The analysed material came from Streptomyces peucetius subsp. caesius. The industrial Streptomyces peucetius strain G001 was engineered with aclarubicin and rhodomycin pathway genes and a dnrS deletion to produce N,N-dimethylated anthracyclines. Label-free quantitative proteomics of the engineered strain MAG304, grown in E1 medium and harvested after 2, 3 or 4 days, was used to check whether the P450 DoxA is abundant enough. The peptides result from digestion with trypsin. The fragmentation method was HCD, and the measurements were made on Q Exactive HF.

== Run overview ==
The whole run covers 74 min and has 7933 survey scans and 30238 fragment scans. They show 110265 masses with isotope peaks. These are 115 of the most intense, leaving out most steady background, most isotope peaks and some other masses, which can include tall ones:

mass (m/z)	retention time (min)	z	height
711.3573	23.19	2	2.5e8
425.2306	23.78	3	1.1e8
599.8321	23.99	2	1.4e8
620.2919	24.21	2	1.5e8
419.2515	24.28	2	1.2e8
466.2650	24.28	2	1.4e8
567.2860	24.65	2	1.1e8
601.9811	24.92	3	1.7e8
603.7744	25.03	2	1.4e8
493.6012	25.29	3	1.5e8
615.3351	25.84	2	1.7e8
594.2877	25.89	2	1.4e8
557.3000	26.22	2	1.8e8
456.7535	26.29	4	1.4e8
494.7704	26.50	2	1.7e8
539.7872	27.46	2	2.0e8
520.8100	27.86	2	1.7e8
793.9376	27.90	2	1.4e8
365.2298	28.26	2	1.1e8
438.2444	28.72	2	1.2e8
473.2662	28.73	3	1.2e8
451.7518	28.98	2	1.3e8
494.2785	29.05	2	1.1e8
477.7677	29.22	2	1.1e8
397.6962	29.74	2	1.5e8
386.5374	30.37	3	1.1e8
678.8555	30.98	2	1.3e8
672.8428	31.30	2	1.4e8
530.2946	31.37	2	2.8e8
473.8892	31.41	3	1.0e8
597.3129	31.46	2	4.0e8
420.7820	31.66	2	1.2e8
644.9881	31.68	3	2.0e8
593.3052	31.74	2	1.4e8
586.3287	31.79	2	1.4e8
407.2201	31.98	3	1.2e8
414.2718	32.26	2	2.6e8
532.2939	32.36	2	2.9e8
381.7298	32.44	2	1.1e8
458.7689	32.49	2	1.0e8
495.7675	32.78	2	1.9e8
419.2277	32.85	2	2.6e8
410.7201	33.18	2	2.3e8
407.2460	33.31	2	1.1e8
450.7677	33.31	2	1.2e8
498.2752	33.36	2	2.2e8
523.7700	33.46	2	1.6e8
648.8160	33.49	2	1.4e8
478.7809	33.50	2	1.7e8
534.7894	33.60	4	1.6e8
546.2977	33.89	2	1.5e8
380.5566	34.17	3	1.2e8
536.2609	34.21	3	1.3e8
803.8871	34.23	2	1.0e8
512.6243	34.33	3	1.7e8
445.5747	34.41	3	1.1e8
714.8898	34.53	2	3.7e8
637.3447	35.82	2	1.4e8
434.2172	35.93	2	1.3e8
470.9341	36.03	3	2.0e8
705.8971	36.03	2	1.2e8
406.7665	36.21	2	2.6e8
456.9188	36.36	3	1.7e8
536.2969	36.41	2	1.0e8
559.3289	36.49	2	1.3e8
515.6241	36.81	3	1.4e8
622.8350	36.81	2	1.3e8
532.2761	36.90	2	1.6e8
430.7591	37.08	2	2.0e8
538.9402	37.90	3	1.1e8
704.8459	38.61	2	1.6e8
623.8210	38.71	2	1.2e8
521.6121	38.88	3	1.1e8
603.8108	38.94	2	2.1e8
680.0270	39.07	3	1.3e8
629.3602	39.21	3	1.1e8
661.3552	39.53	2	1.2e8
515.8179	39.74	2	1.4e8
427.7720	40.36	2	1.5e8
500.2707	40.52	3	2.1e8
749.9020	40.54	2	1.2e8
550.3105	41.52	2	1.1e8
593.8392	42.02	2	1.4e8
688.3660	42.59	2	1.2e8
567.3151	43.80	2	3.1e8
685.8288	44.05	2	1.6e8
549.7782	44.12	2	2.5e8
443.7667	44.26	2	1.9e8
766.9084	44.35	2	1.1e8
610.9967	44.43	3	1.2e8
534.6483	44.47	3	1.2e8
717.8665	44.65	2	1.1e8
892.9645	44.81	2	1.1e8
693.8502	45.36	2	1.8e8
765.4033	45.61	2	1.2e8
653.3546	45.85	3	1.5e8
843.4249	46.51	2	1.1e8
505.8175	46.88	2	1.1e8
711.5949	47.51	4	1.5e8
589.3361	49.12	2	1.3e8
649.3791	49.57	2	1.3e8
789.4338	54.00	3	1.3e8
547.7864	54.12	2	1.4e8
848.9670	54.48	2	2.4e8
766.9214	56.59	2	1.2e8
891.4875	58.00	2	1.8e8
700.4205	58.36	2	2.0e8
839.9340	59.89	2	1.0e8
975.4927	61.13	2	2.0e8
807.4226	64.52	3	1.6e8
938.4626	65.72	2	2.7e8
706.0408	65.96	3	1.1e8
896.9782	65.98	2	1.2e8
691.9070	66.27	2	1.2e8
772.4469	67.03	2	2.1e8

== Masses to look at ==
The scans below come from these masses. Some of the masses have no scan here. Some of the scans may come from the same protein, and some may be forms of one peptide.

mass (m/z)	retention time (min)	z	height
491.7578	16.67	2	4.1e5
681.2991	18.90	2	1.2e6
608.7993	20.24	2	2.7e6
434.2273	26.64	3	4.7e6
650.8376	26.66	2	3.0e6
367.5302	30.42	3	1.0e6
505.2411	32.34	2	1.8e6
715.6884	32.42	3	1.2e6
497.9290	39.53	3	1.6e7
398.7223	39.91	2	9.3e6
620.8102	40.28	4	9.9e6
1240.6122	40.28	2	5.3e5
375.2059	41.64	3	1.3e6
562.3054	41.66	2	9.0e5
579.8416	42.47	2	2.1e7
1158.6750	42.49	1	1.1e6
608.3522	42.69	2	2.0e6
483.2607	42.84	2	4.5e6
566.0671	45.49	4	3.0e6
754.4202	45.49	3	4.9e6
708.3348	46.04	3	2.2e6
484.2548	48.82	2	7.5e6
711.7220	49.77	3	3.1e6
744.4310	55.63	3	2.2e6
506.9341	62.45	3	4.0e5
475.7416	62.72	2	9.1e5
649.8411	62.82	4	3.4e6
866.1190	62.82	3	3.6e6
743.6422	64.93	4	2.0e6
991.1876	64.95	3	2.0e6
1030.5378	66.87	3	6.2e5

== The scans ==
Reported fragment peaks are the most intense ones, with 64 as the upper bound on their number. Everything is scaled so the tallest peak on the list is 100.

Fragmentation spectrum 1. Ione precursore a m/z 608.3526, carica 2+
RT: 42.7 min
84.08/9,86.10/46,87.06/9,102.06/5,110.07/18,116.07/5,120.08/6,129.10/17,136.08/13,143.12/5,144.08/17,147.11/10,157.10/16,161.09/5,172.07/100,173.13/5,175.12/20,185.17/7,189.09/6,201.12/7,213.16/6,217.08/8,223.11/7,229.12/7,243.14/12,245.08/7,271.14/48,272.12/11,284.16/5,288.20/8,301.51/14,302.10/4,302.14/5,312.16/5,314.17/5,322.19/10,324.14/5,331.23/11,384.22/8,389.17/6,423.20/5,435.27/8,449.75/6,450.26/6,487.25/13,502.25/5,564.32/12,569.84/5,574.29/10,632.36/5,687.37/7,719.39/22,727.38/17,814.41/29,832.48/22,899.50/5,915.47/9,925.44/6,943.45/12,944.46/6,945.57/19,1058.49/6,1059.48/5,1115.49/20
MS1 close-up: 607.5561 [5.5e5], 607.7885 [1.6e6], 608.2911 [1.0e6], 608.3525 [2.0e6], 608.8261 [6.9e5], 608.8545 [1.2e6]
Identified fragments:
  172.07 b2
  271.14 b3
  86.10 Imm-L/I
  719.39 y7
  832.48 y8
  945.57 y9
  129.10 y1-H2O
  144.08 a2
  157.10 internal-GV
  243.14 a3
  331.23 y3
  147.11 y1
  84.08 Imm-K-NH3
  87.06 a1
  384.22 b4
  201.12 y2-NH3
  185.17 internal-VI-CO
  189.09 internal-ST
  389.17 internal-STAE
  213.16 internal-VI
  161.09 internal-ST-CO
  302.14 internal-TAE
  102.06 Imm-E
  314.17 internal-AEL
  632.36 y6
Candidates, best first:
- (+57.02)-GGVILSTAELAK (leaning, 70%)
- something unlisted (doubtful, 30%)
From: Serine hydroxymethyltransferase (glyA, A0ABY6IC25), if the peptide is right

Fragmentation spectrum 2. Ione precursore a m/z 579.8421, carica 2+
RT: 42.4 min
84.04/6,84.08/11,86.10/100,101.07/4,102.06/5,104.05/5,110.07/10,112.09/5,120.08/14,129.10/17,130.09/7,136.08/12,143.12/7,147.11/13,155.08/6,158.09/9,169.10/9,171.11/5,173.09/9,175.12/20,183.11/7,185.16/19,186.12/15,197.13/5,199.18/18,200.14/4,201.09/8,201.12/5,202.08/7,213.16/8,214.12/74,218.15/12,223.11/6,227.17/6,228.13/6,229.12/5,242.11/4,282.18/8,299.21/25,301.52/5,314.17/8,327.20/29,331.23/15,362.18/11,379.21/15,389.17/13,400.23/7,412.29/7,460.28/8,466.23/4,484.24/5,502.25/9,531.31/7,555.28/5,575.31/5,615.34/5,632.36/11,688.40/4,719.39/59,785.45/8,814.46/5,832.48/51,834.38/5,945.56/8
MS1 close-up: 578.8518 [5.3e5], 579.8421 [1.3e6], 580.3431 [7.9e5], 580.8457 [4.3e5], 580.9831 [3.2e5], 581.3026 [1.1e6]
Identified fragments:
  86.10 Imm-L/I
  214.12 b3
  719.39 y7
  832.48 y8
  327.20 b4
  299.21 a4
  185.16 internal-VI-CO
  199.18 internal-IL-CO
  129.10 y1-H2O
  331.23 y3
  186.12 a3
  147.11 y1
  389.17 internal-STAE
  218.15 y2
  84.08 Imm-K-NH3
  632.36 y6
  173.09 internal-TA
  460.28 y4
  213.16 internal-VI
  201.09 internal-AE
  314.17 internal-AEL
  945.56 y9
  531.31 y5
  130.09 y1-NH3
  227.17 internal-IL
  155.08 internal-TA-H2O
  84.04 Imm-E-H2O
  201.12 y2-NH3
  102.06 Imm-E
  814.46 y8-H2O
  615.34 y6-NH3
  200.14 y2-H2O
Candidates, best first:
- GGVILSTAELAK (confident, 99%)
From: Serine hydroxymethyltransferase (glyA, A0ABY6IC25)

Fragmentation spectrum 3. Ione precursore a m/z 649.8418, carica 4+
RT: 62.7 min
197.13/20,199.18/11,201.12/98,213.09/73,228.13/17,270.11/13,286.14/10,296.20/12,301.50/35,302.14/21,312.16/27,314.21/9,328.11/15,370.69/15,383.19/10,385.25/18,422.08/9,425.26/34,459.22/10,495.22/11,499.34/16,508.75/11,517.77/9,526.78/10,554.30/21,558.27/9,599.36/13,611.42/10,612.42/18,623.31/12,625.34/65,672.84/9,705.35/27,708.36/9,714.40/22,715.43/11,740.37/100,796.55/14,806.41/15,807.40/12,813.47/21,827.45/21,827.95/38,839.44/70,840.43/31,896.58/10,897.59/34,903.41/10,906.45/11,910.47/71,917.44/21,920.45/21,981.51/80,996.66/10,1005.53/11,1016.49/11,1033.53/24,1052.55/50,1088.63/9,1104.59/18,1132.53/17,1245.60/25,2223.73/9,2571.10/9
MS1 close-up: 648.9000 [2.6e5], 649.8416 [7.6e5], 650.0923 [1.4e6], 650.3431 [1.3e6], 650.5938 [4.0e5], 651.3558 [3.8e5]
Identified fragments:
  740.37 y6
  201.12 b2
  981.51 y9
  213.09 internal-DP
  910.47 y8
  839.44 y7
  625.34 y5
  1052.55 y10
  425.26 y3
  705.35 internal-PLHELD
  312.16 internal-PDV
  554.30 y4
  920.45 y17-H2O++
  228.13 internal-LN
  370.69 y6++
  328.11 internal-DPD
  296.20 b3-H2O
  1005.53 b9
  495.22 internal-HELD
  526.78 y10++
  383.19 internal-PDVA
  286.14 internal-DVA
  314.21 b3
  517.77 y10-H2O++
Candidates, best first:
- SLLNTPLHELDPDVAAAVDAELHR (fairly confident, 90%)
From: Serine hydroxymethyltransferase (glyA, A0ABY6IC25)

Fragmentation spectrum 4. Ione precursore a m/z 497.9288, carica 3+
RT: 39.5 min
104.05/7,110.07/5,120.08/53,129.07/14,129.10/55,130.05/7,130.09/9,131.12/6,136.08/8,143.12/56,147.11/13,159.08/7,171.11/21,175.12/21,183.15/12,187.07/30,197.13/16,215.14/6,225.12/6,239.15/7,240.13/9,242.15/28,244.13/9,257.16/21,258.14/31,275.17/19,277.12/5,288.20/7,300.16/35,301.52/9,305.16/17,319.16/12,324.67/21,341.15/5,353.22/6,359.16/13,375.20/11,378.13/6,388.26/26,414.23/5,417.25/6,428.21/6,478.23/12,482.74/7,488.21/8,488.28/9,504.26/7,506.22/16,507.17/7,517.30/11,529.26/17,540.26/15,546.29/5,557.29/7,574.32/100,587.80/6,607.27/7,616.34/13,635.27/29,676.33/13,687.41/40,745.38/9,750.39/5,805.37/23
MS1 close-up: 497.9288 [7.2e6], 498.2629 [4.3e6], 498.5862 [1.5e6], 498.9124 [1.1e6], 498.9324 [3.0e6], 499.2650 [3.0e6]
Identified fragments:
  574.32 y5
  143.12 a2
  129.10 y1-H2O
  120.08 Imm-F
  687.41 y6
  300.16 internal-EIG
  258.14 y2-NH3
  187.07 internal-GE
  242.15 internal-LQ
  388.26 y3
  805.37 b7
  257.16 y2-H2O
  171.11 b2
  275.17 y2
  529.26 b5
  506.22 internal-KDDF
  676.33 b6
  147.11 y1
  359.16 internal-KDD
  517.30 y4
  130.09 y1-NH3
  244.13 internal-KD
  557.29 y5-NH3
  159.08 internal-GE-CO
  378.13 internal-DDF
  428.21 internal-GELQ
  414.23 b4
  277.12 internal-FE
Candidates, best first:
- AVKDDFEIGELQK (confident, 99%)

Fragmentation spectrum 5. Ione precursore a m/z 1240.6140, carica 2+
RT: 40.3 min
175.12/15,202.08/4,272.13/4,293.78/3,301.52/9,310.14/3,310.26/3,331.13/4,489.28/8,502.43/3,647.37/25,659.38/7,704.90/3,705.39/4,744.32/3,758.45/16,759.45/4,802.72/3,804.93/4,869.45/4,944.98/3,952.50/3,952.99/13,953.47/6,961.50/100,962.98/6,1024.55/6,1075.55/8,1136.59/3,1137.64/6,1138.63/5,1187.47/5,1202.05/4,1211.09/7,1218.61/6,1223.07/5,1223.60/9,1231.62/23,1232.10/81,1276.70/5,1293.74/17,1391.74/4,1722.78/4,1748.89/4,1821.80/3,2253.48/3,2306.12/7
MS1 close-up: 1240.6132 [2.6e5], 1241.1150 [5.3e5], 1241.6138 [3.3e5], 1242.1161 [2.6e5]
Identified fragments:
  961.50 y17++
  1232.10 parent-NH3++
  647.37 y11++
  1231.62 parent-H2O++
  1293.74 y11
  758.45 y7
  175.12 y1
  952.99 y17-NH3++
  1075.55 y19++
  489.28 y4
  659.38 y6
  2306.12 b21
  1024.55 y9
  1137.64 y10
  1187.47 b11
  1276.70 y11-NH3
  804.93 y14++
  272.13 y2-NH3
  1722.78 b15
  331.13 b3
  202.08 b2
  1391.74 y12-NH3
  744.32 b7
  952.50 y17-H2O++
  704.90 y12++
Candidates, best first:
- NSELDGQQAEDRLHEVGITVNR (confident, 99%)
From: Serine hydroxymethyltransferase (glyA, A0ABY6IC25)

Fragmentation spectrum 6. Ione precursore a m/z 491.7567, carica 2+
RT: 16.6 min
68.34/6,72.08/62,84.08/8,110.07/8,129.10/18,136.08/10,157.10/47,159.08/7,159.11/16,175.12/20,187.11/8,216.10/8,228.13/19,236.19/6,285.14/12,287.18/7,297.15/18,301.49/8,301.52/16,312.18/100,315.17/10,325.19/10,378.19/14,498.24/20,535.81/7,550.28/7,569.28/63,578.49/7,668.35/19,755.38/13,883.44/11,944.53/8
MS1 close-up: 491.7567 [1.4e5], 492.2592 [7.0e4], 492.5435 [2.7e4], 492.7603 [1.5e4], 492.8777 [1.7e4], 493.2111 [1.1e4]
Identified fragments:
  312.18 y2
  569.28 y5
  72.08 Imm-V
  157.10 b2
  175.12 y1
  498.24 y4
  228.13 b3
  668.35 y6
  297.15 b4-H2O
  129.10 a2
  159.11 internal-SV-CO
  378.19 y7++
  755.38 y7
  285.14 y5++
  883.44 y9
  315.17 b4
  110.07 Imm-H
  187.11 internal-SV
  216.10 internal-GAS
  159.08 internal-AS
Candidates, best first:
- VGASVAADHR (confident, 99%)

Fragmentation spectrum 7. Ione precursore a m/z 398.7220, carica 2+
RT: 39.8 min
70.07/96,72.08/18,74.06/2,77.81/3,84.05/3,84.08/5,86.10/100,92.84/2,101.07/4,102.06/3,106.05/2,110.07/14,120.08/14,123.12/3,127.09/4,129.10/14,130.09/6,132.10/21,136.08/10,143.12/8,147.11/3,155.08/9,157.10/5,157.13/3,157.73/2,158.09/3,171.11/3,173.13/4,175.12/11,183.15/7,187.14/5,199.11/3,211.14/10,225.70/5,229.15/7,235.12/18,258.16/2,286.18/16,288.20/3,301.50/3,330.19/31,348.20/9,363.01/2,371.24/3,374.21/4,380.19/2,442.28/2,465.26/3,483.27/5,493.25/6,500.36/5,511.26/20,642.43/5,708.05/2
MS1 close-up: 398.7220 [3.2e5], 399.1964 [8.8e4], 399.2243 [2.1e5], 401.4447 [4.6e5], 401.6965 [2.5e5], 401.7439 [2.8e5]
Identified fragments:
  86.10 Imm-L/I
  70.07 Imm-P
  330.19 b3-H2O
  132.10 y1
  511.26 b4
  235.12 b2
  286.18 y3
  110.07 Imm-H
  136.08 Imm-Y
  211.14 internal-PL
  155.08 internal-PG
  348.20 b3
  183.15 internal-PL-CO
  493.25 b4-H2O
  483.27 a4
  374.21 internal-PLY
  127.09 internal-PG-CO
  171.11 y2-H2O
Candidates, best first:
- HPLYPGL (leaning, 70%)
- something unlisted (doubtful, 30%)
From: Serine hydroxymethyltransferase (glyA, A0ABY6IC25), if the peptide is right

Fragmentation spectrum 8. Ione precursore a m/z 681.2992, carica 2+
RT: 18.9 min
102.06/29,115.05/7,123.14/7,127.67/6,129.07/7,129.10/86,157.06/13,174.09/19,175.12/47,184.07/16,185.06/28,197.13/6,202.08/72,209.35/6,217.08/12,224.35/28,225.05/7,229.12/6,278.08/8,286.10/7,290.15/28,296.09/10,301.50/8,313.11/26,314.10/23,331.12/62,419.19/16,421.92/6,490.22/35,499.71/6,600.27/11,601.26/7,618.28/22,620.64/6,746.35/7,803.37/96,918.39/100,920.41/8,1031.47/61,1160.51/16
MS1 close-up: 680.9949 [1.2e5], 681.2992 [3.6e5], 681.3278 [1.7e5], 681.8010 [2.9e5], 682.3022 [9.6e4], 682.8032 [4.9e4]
Compared with scan 5, the neutral mass is about 1118.63 Da lighter. The peaks in common include scan 5's b2, b3 and y1.
Identified fragments:
  918.39 y8
  803.37 y7
  202.08 b2
  331.12 b3
  1031.47 y9
  175.12 y1
  490.22 y4
  102.06 Imm-E
  185.06 b2-NH3
  290.15 y2
  313.11 b3-H2O
  314.10 b3-NH3
  618.28 y5
  174.09 a2
  1160.51 y10
  419.19 y3
  184.07 b2-H2O
  217.08 internal-SE
  600.27 y5-H2O
  601.26 y5-NH3
  746.35 y6
  229.12 internal-LD
Candidates, best first:
- NSELDGQQAEDR (confident, 99%)
From: Serine hydroxymethyltransferase (glyA, A0ABY6IC25)

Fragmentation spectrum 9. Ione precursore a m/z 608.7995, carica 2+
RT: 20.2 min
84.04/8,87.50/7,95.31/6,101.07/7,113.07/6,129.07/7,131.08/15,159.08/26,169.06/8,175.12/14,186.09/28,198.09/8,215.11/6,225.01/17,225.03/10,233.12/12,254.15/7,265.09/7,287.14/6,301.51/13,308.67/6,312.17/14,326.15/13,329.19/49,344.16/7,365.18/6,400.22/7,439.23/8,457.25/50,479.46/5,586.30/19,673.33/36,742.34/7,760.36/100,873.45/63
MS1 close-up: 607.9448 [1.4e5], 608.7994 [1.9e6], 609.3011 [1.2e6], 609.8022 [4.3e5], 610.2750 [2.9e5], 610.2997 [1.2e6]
Identified fragments:
  760.36 y8
  873.45 y9
  457.25 y5
  329.19 y3
  673.33 y7
  186.09 internal-GQ
  159.08 b2
  586.30 y6
  131.08 a2
  312.17 y3-NH3
  175.12 y1
  326.15 b4-H2O
  198.09 b3-H2O
  439.23 b5-H2O
  84.04 Imm-E-H2O
  101.07 Imm-Q
  344.16 b4
  129.07 internal-GA
  742.34 b8-H2O
  215.11 y2-NH3
  287.14 internal-TGQ
Candidates, best first:
- GTGQLSSEGAPGR (confident, 99%)

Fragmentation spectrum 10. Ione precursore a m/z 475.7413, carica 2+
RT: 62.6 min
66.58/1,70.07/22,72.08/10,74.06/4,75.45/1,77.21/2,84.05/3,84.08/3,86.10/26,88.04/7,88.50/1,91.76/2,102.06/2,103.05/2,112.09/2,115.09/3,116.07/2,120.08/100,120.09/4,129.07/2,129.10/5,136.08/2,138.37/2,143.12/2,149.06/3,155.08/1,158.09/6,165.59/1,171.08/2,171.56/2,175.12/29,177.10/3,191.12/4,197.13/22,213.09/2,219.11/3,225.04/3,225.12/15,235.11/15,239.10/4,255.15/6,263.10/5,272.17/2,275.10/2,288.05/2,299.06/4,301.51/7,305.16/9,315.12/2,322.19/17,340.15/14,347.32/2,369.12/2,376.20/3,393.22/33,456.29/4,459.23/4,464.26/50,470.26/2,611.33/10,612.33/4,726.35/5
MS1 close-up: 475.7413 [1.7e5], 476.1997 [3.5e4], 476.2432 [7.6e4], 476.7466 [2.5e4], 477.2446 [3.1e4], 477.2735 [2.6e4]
Identified fragments:
  120.08 Imm-F
  464.26 y4
  393.22 y3
  175.12 y1
  86.10 Imm-L/I
  197.13 a2
  322.19 y2
  235.11 internal-DF-CO
  225.12 b2
  340.15 b3
  611.33 y5
  305.16 y2-NH3
  88.04 Imm-D
  158.09 y1-NH3
  263.10 internal-DF
  726.35 y6
  191.12 internal-FA-CO
  376.20 y3-NH3
  219.11 internal-FA
  84.05 a1
  112.09 Imm-R-NH3
Candidates, best first:
- (-17.03)-QLDFAAFR (confident, 99%)
From: Serine hydroxymethyltransferase (glyA, A0ABY6IC25)

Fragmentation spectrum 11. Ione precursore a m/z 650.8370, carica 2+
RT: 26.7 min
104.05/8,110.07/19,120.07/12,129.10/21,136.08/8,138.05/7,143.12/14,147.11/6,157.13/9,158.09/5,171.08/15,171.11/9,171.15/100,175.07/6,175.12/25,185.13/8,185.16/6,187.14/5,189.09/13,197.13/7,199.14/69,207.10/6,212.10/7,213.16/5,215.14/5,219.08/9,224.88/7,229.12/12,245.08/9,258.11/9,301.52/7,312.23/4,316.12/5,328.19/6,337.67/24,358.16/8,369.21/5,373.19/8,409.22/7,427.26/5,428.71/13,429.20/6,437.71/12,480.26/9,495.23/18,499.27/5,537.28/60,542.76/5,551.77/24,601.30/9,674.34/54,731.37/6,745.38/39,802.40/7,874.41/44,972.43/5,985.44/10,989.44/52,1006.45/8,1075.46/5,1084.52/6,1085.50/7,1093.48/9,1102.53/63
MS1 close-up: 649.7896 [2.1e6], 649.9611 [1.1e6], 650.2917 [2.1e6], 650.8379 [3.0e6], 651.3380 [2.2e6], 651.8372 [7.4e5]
Identified fragments:
  171.15 a2
  199.14 b2
  1102.53 y10
  537.28 y5
  674.34 y6
  989.44 y9
  874.41 y8
  745.38 y7
  175.12 y1
  551.77 y10++
  337.67 y6++
  110.07 Imm-H
  495.23 y9++
  428.71 y8-H2O++
  229.12 internal-LD
  437.71 y8++
  480.26 y4
  601.30 y11++
  245.08 internal-DE
  136.08 Imm-Y
  358.16 internal-LDE
  373.19 y7++
  409.22 y3
  1085.50 y10-NH3
  429.20 y8-NH3++
  185.16 internal-VL-CO
  1084.52 y10-H2O
  328.19 internal-VLD
  316.12 internal-DEA
  158.09 y1-NH3
  542.76 y10-H2O++
  213.16 internal-VL
  972.43 y9-NH3
  427.26 b4
  312.23 b3
Candidates, best first:
- VVLDEAHGAAYR (confident, 99%)

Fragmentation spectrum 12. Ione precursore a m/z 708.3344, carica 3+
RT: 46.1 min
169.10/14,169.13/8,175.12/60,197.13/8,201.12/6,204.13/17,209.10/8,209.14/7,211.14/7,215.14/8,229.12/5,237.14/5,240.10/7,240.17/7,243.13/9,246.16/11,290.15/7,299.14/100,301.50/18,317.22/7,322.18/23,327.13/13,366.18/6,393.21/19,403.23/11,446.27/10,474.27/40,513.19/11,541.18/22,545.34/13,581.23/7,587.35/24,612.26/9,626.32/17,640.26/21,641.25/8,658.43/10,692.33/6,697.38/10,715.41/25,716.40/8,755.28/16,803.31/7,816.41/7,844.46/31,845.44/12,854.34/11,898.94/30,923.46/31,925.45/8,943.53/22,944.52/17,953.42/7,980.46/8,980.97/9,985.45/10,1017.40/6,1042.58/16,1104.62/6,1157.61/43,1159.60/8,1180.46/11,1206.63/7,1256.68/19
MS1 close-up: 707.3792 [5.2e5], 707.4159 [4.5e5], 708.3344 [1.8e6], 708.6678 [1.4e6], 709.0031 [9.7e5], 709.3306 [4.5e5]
Identified fragments:
  299.14 a2
  175.12 y1
  1157.61 y10
  474.27 y4
  844.46 y7
  898.94 y16++
  715.41 y6
  587.35 y5
  943.53 y8
  1256.68 y11
  1042.58 y9
  327.13 b2
  403.23 y3
  1180.46 b10
  697.38 y12++
  980.46 y17++
  209.14 internal-HV-CO
  290.15 y2
  201.12 internal-VE-CO
  366.18 internal-EHV
  229.12 internal-VE
  237.14 internal-HV
Candidates, best first:
- YYGGC(+57.02)EHVDVVEQIAIDR (confident, 99%)
From: Serine hydroxymethyltransferase (glyA, A0ABY6IC25)

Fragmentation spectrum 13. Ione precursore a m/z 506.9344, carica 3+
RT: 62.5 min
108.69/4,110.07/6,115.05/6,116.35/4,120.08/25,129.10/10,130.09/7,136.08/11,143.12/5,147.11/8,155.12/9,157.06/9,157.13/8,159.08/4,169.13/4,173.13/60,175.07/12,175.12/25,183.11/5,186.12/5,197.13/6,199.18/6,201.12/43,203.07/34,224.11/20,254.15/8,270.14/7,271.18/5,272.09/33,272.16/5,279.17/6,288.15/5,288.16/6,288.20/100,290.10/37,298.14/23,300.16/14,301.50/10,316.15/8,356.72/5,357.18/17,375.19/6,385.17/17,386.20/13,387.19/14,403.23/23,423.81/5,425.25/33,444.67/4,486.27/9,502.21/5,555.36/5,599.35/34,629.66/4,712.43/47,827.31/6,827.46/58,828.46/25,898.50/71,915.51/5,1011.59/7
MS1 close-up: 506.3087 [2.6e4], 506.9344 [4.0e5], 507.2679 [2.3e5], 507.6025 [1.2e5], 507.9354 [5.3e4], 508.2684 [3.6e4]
Identified fragments: no ion series assigned
Candidates, best first: unassigned

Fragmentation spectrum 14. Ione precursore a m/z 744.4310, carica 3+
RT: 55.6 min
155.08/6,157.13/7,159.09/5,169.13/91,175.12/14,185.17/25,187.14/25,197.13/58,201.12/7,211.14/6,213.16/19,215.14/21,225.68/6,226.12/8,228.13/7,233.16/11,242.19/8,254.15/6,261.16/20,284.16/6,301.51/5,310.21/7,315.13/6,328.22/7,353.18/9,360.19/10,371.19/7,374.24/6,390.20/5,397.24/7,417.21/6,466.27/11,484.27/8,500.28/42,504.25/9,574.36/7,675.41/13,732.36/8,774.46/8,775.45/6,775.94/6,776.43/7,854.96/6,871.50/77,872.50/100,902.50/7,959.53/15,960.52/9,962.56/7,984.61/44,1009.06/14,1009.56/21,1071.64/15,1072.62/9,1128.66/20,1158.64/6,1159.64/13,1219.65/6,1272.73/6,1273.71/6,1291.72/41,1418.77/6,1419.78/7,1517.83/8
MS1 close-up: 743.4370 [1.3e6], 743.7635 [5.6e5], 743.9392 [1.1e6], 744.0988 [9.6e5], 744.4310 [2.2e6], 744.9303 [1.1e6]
Identified fragments:
  500.28 y4
  185.17 a2
  1009.56 y20++ 13C
  213.16 b2
  959.53 y19++
  175.12 y1
  1009.06 y20++
  1419.78 y13-H2O
  902.50 y17++
  775.94 y14++
Candidates, best first:
- IVVGGPGVLSVLRPAAQDPVER with an M+2 precursor (fairly confident, 90%)

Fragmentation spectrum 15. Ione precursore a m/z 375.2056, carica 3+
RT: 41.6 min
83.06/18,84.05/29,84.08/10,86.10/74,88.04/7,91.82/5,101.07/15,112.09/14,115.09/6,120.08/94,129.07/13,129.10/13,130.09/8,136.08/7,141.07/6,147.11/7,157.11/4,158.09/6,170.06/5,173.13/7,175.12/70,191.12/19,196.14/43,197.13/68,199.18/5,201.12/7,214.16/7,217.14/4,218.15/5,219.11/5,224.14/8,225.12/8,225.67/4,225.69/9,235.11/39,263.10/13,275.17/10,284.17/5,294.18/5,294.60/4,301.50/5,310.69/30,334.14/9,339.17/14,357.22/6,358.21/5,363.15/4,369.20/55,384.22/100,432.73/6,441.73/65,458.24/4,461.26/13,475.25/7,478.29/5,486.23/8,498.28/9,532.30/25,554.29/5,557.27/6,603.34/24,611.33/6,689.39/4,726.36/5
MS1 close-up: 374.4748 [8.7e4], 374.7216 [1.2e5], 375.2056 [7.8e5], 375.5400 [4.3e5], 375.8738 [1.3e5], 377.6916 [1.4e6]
Identified fragments:
  384.22 y6++
  120.08 Imm-F
  86.10 Imm-L/I
  175.12 y1
  441.73 y7++
  369.20 parent-H2O+++
  235.11 internal-DF-CO
  310.69 y5++
  84.05 Imm-Q-NH3
  532.30 y4-NH3
  603.34 y5-NH3
  191.12 internal-FA-CO
  101.07 a1
  339.17 b3-H2O
  112.09 Imm-R-NH3
  263.10 internal-DF
  461.26 y3-NH3
  275.17 y4++
  498.28 y8++
  334.14 internal-DFA
  225.12 b2-NH3
  486.23 b4-H2O
  224.14 b2-H2O
  475.25 b8++
  88.04 Imm-D
  214.16 a2
  557.27 b5-H2O
  158.09 y1-NH3
  432.73 y7-H2O++
  219.11 internal-FA
  478.29 y3
  157.11 y1-H2O
Candidates, best first:
- QLDFAAFRR (confident, 99%)
From: Serine hydroxymethyltransferase (glyA, A0ABY6IC25)

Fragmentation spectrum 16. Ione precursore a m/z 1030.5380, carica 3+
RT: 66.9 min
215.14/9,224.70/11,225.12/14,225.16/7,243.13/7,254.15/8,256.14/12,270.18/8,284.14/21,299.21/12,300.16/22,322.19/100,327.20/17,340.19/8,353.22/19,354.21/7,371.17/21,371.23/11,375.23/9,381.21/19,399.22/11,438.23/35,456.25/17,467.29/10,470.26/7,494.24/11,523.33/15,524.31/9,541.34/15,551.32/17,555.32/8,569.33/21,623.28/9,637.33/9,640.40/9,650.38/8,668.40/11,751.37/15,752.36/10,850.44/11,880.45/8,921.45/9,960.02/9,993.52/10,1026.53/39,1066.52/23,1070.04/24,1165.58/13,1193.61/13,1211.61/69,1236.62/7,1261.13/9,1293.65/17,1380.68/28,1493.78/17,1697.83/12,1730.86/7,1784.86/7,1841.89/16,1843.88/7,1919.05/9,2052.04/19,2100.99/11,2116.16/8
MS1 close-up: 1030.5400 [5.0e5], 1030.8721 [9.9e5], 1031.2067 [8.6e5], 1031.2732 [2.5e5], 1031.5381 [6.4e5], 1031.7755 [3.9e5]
Identified fragments:
  322.19 y2
  1211.61 y23++
  1026.53 y20++
  438.23 b5-H2O
  1380.68 y13
  1070.04 y21++
  1066.52 y9
  300.16 b3
  371.17 internal-PWS
  284.14 internal-PW
  569.33 b6
  381.21 b4-H2O
  2052.04 y20
  456.25 b5
  327.20 internal-LGVG
  1293.65 y12
  1493.78 y14
  551.32 b6-H2O
  1841.89 y18
  751.37 y6
  225.12 b2-H2O
  1165.58 y10
  1697.83 y16
  256.14 internal-PW-CO
  399.22 b4
  668.40 b7
  371.23 a4
  850.44 y7
  494.24 y4
  215.14 a2
  1261.13 y24++
  921.45 y18++
  640.40 a7
  623.28 y5
  270.18 internal-LGV
  650.38 b7-H2O
  243.13 b2
  1236.62 y11
  1784.86 y17
Candidates, best first:
- ELGVGIVPWSPLGSGFLSGAVSEVKEGDFR (confident, 99%)

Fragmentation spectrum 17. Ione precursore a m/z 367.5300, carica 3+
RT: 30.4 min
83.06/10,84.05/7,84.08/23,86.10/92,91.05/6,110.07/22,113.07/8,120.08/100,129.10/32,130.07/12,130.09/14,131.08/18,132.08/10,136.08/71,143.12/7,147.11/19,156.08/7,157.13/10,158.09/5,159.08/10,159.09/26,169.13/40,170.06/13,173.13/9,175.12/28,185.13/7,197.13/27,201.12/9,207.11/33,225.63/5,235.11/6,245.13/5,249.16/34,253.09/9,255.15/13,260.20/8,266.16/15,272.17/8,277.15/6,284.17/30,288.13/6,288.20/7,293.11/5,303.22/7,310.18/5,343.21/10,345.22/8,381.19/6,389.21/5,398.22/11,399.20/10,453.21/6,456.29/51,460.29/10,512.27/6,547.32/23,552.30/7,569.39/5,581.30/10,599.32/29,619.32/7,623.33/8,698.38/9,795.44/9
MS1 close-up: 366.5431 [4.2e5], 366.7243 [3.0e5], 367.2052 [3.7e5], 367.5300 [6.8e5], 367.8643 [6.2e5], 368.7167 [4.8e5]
Identified fragments:
  120.08 Imm-F
  129.10 y1-H2O
  284.17 y2
  599.32 y5
  84.08 Imm-K-NH3
  110.07 Imm-H
  147.11 y1
  131.08 a2
  266.16 y2-H2O
  130.09 y1-NH3
  398.22 y7++
  159.08 b2
  399.20 y3
  581.30 y5-H2O
  795.44 y7
  698.38 y6
  381.19 y3-H2O
  453.21 internal-TVDH
  512.27 internal-PVTVD
  288.13 b3-H2O
  389.21 y7-H2O++
Candidates, best first:
- ASFPVTVDHK (confident, 99%)

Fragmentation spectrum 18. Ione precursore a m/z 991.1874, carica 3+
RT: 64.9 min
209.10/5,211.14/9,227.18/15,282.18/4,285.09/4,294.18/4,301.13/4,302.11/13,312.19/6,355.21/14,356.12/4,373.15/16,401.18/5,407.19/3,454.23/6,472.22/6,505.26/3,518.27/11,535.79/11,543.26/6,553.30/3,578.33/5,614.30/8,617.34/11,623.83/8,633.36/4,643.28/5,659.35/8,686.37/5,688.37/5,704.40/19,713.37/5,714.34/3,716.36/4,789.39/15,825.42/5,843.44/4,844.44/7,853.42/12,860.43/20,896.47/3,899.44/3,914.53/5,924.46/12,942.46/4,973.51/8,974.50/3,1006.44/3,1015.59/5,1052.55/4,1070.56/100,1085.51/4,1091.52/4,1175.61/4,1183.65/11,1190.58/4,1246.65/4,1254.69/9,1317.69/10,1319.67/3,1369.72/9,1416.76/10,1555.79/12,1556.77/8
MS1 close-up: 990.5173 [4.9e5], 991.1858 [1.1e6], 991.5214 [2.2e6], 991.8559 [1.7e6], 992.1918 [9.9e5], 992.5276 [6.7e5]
Identified fragments:
  1070.56 y10
  860.43 y8
  704.40 b6
  373.15 internal-WDA
  227.18 b2
  789.39 y7
  355.21 y3
  302.11 internal-WD
  1555.79 y14
  518.27 y4
  617.34 y5
  535.79 y10++
  1183.65 y11
  1416.76 b13
  1317.69 b12
  211.14 internal-PL
  1369.72 y13
  1254.69 y12
  623.83 b11++
  973.51 y9
  659.35 b12++
  614.30 internal-PLTC(+57.02)AA
  543.26 internal-PLTC(+57.02)A
  472.22 internal-AVWD
  454.23 internal-PLAGD
  312.19 internal-PLT
  914.53 b8
  209.10 internal-HA
  1015.59 b9
  401.18 internal-VWD
  633.36 b5
  282.18 internal-APL
  1246.65 b11
  1052.55 y10-H2O
  301.13 internal-YH
  294.18 internal-PLT-H2O
  1175.61 b10
  407.19 internal-YDK
  505.26 b4
  553.30 internal-PLAGDV
Candidates, best first:
- LLYDKAPLTC(+57.02)AAVWDALPLAGDVYHAK (confident, 99%)

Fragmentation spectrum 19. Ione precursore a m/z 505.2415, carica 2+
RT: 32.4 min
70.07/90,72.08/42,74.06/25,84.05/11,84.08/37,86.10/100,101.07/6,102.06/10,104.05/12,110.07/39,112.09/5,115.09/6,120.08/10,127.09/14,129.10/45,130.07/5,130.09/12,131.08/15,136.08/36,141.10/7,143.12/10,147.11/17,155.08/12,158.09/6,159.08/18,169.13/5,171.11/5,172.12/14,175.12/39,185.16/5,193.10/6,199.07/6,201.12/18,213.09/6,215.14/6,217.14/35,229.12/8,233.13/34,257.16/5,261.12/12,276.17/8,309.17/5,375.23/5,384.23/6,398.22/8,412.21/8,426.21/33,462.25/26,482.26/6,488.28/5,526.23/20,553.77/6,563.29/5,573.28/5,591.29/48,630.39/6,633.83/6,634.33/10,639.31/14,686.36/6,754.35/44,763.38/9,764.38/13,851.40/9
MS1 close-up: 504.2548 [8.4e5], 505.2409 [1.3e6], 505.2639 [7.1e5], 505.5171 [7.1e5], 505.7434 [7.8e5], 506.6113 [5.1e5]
Identified fragments:
  70.07 Imm-P
  591.29 y4
  754.35 y5
  175.12 y1
  136.08 Imm-Y
  426.21 y6++
  462.25 y3
  74.06 a1
  159.08 b2
  131.08 a2
  84.05 Imm-E-H2O
  102.06 Imm-E
  851.40 y6
  276.17 y2
  158.09 y1-NH3
  573.28 y4-H2O
  112.09 Imm-R-NH3
Candidates, best first:
- TGPYEWTR (confident, 99%)

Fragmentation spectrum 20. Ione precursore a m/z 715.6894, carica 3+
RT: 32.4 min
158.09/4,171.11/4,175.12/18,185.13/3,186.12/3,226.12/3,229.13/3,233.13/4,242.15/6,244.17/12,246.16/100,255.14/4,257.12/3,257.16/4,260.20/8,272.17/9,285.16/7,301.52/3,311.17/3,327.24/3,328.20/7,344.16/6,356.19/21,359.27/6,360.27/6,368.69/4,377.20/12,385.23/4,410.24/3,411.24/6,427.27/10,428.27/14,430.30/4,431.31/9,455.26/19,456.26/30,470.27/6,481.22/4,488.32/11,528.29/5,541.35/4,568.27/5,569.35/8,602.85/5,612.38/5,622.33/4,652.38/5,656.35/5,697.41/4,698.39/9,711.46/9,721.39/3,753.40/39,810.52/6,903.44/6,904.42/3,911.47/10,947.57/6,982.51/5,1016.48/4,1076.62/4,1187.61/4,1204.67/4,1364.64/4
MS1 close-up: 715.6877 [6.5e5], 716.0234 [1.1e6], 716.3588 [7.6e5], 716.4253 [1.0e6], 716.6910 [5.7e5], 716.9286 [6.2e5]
Identified fragments:
  753.40 y6
  175.12 y1
  377.20 y6++
  911.47 y8
  272.17 y2
  903.44 b8
  656.35 y5
  528.29 y4
  982.51 y9
  368.69 y6-NH3++
  1016.48 y18++
  171.11 b2
  255.14 y2-NH3
  158.09 y1-NH3
Candidates, best first:
- LGGFQERDPYASAPQQQPR (confident, 99%)
Looks chimeric with: KVGAEHVVGVALPR (2+), giving y6 612.38, y7 711.46, b7 721.39, y8 810.52, y10 1076.62

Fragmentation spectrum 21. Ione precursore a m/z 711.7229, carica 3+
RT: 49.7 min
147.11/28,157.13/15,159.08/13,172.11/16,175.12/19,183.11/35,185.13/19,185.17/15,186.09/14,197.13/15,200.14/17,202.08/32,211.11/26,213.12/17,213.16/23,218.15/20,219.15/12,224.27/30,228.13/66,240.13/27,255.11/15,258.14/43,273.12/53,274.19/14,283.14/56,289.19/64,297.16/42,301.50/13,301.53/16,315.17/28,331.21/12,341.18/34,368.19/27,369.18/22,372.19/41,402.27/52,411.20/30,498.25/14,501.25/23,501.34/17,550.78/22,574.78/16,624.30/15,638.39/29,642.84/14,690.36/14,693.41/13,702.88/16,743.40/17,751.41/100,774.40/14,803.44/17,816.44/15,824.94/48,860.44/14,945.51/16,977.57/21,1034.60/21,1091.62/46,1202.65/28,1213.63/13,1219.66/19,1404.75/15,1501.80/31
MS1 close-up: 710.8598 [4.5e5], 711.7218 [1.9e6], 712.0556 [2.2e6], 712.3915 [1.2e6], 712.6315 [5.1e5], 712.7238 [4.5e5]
Identified fragments:
  751.41 y15++
  228.13 b2
  289.19 y3
  283.14 internal-PGQ
  273.12 internal-NSA
  402.27 y4
  824.94 y16++
  1091.62 y11
  258.14 internal-SAV
  297.16 b3-H2O
  372.19 internal-NSAV
  202.08 internal-NS
  1501.80 y15
  411.20 internal-PGQQ
  638.39 y6
  1202.65 y12-NH3
  147.11 y1
  315.17 b3
  240.13 internal-SAV-H2O
  368.19 b4-H2O
  211.11 b2-NH3
  213.16 internal-VI
  369.18 b4-NH3
  977.57 y9
  1034.60 y10
  218.15 y2
  185.13 internal-IA
  1219.66 y12
  501.34 y5
  200.14 a2
  702.88 y14++
  816.44 y16-NH3++
  157.13 internal-IA-CO
  1404.75 y14
  255.11 internal-NSA-H2O
  185.17 internal-VI-CO
  186.09 internal-GQ
  159.08 internal-SA
Candidates, best first:
- INSAVFPGQQGGPLEHVIAAK (confident, 99%)
From: Serine hydroxymethyltransferase (glyA, A0ABY6IC25)

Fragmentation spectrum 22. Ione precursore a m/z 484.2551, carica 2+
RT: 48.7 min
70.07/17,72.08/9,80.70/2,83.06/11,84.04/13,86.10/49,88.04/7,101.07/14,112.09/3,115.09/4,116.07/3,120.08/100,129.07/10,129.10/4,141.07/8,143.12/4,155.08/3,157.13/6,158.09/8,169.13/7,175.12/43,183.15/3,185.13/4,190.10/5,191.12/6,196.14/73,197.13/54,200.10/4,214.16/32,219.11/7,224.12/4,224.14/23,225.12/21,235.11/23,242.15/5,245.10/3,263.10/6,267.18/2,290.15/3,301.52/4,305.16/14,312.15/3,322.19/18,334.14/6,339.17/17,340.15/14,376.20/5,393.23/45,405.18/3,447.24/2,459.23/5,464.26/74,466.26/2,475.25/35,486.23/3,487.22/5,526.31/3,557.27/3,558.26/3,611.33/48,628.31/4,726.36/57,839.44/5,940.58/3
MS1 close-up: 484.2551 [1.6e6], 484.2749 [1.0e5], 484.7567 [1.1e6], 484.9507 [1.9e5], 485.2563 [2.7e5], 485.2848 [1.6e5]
Relative to scan 10, the neutral mass is about 17.03 Da heavier. The peaks in common include scan 10's y1, y2, y3, y4, y5 and y6. Shifted by that mass: scan 10's b2 to 242.15.
Identified fragments:
  120.08 Imm-F
  464.26 y4
  726.36 y6
  86.10 Imm-L/I
  611.33 y5
  393.23 y3
  175.12 y1
  475.25 parent-H2O++
  214.16 a2
  235.11 internal-DF-CO
  224.14 b2-H2O
  225.12 b2-NH3
  322.19 y2
  339.17 b3-H2O
  305.16 y2-NH3
  340.15 b3-NH3
  101.07 a1
  84.04 Imm-Q-NH3
  158.09 y1-NH3
  88.04 Imm-D
  219.11 internal-FA
  263.10 internal-DF
  191.12 internal-FA-CO
  334.14 internal-DFA
  487.22 b4-NH3
  839.44 y7
  242.15 b2
  376.20 y3-NH3
  628.31 b6-H2O
  112.09 Imm-R-NH3
  557.27 b5-H2O
  290.15 internal-FAA
  486.23 b4-H2O
  405.18 internal-DFAA
  447.24 y4-NH3
Candidates, best first:
- QLDFAAFR (confident, 99%)
From: Serine hydroxymethyltransferase (glyA, A0ABY6IC25)

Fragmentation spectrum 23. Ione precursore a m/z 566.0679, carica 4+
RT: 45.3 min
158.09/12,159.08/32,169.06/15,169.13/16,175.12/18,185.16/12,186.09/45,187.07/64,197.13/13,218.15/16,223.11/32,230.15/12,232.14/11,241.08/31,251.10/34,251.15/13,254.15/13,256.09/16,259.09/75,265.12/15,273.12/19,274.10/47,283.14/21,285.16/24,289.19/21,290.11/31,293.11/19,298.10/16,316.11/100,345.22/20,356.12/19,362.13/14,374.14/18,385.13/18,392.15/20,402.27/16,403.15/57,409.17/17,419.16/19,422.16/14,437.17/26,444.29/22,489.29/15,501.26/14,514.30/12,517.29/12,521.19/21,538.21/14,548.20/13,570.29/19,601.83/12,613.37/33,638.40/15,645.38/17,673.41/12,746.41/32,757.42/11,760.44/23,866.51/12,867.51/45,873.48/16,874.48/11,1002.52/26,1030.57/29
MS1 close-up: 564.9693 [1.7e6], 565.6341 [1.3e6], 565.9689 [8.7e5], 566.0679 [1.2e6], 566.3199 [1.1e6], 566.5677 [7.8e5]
Against scan 21, this peptide measures about 128.10 Da heavier. Recurring here: that scan's y2, y3, y4 and y6.
Identified fragments:
  613.37 b6
  760.44 b7
  289.19 y3
  218.15 y2
  402.27 y4
  489.29 y9++
  638.40 y6
  514.30 b5
  601.83 y12-NH3++
  874.48 y17++
Candidates, best first:
- KINSAVFPGQQGGPLEHVIAAK (fairly confident, 90%)
From: Serine hydroxymethyltransferase (glyA, A0ABY6IC25)

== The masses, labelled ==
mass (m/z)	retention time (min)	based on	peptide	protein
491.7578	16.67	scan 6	VGASVAADHR	-
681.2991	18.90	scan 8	NSELDGQQAEDR	glyA
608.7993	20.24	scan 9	GTGQLSSEGAPGR	-
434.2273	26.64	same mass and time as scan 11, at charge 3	VVLDEAHGAAYR	-
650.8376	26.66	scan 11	VVLDEAHGAAYR	-
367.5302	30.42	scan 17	ASFPVTVDHK	-
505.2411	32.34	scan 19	TGPYEWTR	-
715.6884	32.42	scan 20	LGGFQERDPYASAPQQQPR	-
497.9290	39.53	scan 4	AVKDDFEIGELQK	-
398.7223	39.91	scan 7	HPLYPGL (uncertain)	glyA, if the peptide is right
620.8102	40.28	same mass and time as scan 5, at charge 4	NSELDGQQAEDRLHEVGITVNR	glyA
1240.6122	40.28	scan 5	NSELDGQQAEDRLHEVGITVNR	glyA
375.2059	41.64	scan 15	QLDFAAFRR	glyA
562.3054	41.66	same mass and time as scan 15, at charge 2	QLDFAAFRR	glyA
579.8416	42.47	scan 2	GGVILSTAELAK	glyA
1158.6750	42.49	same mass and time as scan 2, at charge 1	GGVILSTAELAK	glyA
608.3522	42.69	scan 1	(+57.02)-GGVILSTAELAK (uncertain)	glyA, if the peptide is right
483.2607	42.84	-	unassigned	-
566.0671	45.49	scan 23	KINSAVFPGQQGGPLEHVIAAK	glyA
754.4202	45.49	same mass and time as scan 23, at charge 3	KINSAVFPGQQGGPLEHVIAAK	glyA
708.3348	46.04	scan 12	YYGGC(+57.02)EHVDVVEQIAIDR	glyA
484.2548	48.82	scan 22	QLDFAAFR	glyA
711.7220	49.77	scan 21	INSAVFPGQQGGPLEHVIAAK	glyA
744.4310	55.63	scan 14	IVVGGPGVLSVLRPAAQDPVER with an M+2 precursor	-
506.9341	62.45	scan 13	unassigned	-
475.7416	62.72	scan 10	(-17.03)-QLDFAAFR	glyA
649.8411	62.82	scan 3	SLLNTPLHELDPDVAAAVDAELHR	glyA
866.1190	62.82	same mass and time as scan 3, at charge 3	SLLNTPLHELDPDVAAAVDAELHR	glyA
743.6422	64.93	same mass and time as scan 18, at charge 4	LLYDKAPLTC(+57.02)AAVWDALPLAGDVYHAK	-
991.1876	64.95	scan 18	LLYDKAPLTC(+57.02)AAVWDALPLAGDVYHAK	-
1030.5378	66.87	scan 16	ELGVGIVPWSPLGSGFLSGAVSEVKEGDFR	-

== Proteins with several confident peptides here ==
- Scans 2, 3, 5, 8, 10, 12, 15, 21, 22 and 23: 9 peptides of Serine hydroxymethyltransferase (glyA, A0ABY6IC25). These scans cover residues 2-25, 64-81, 181-189, 237-270 and 328-349 of its 419 residues. Scans 1 and 7 may belong here too.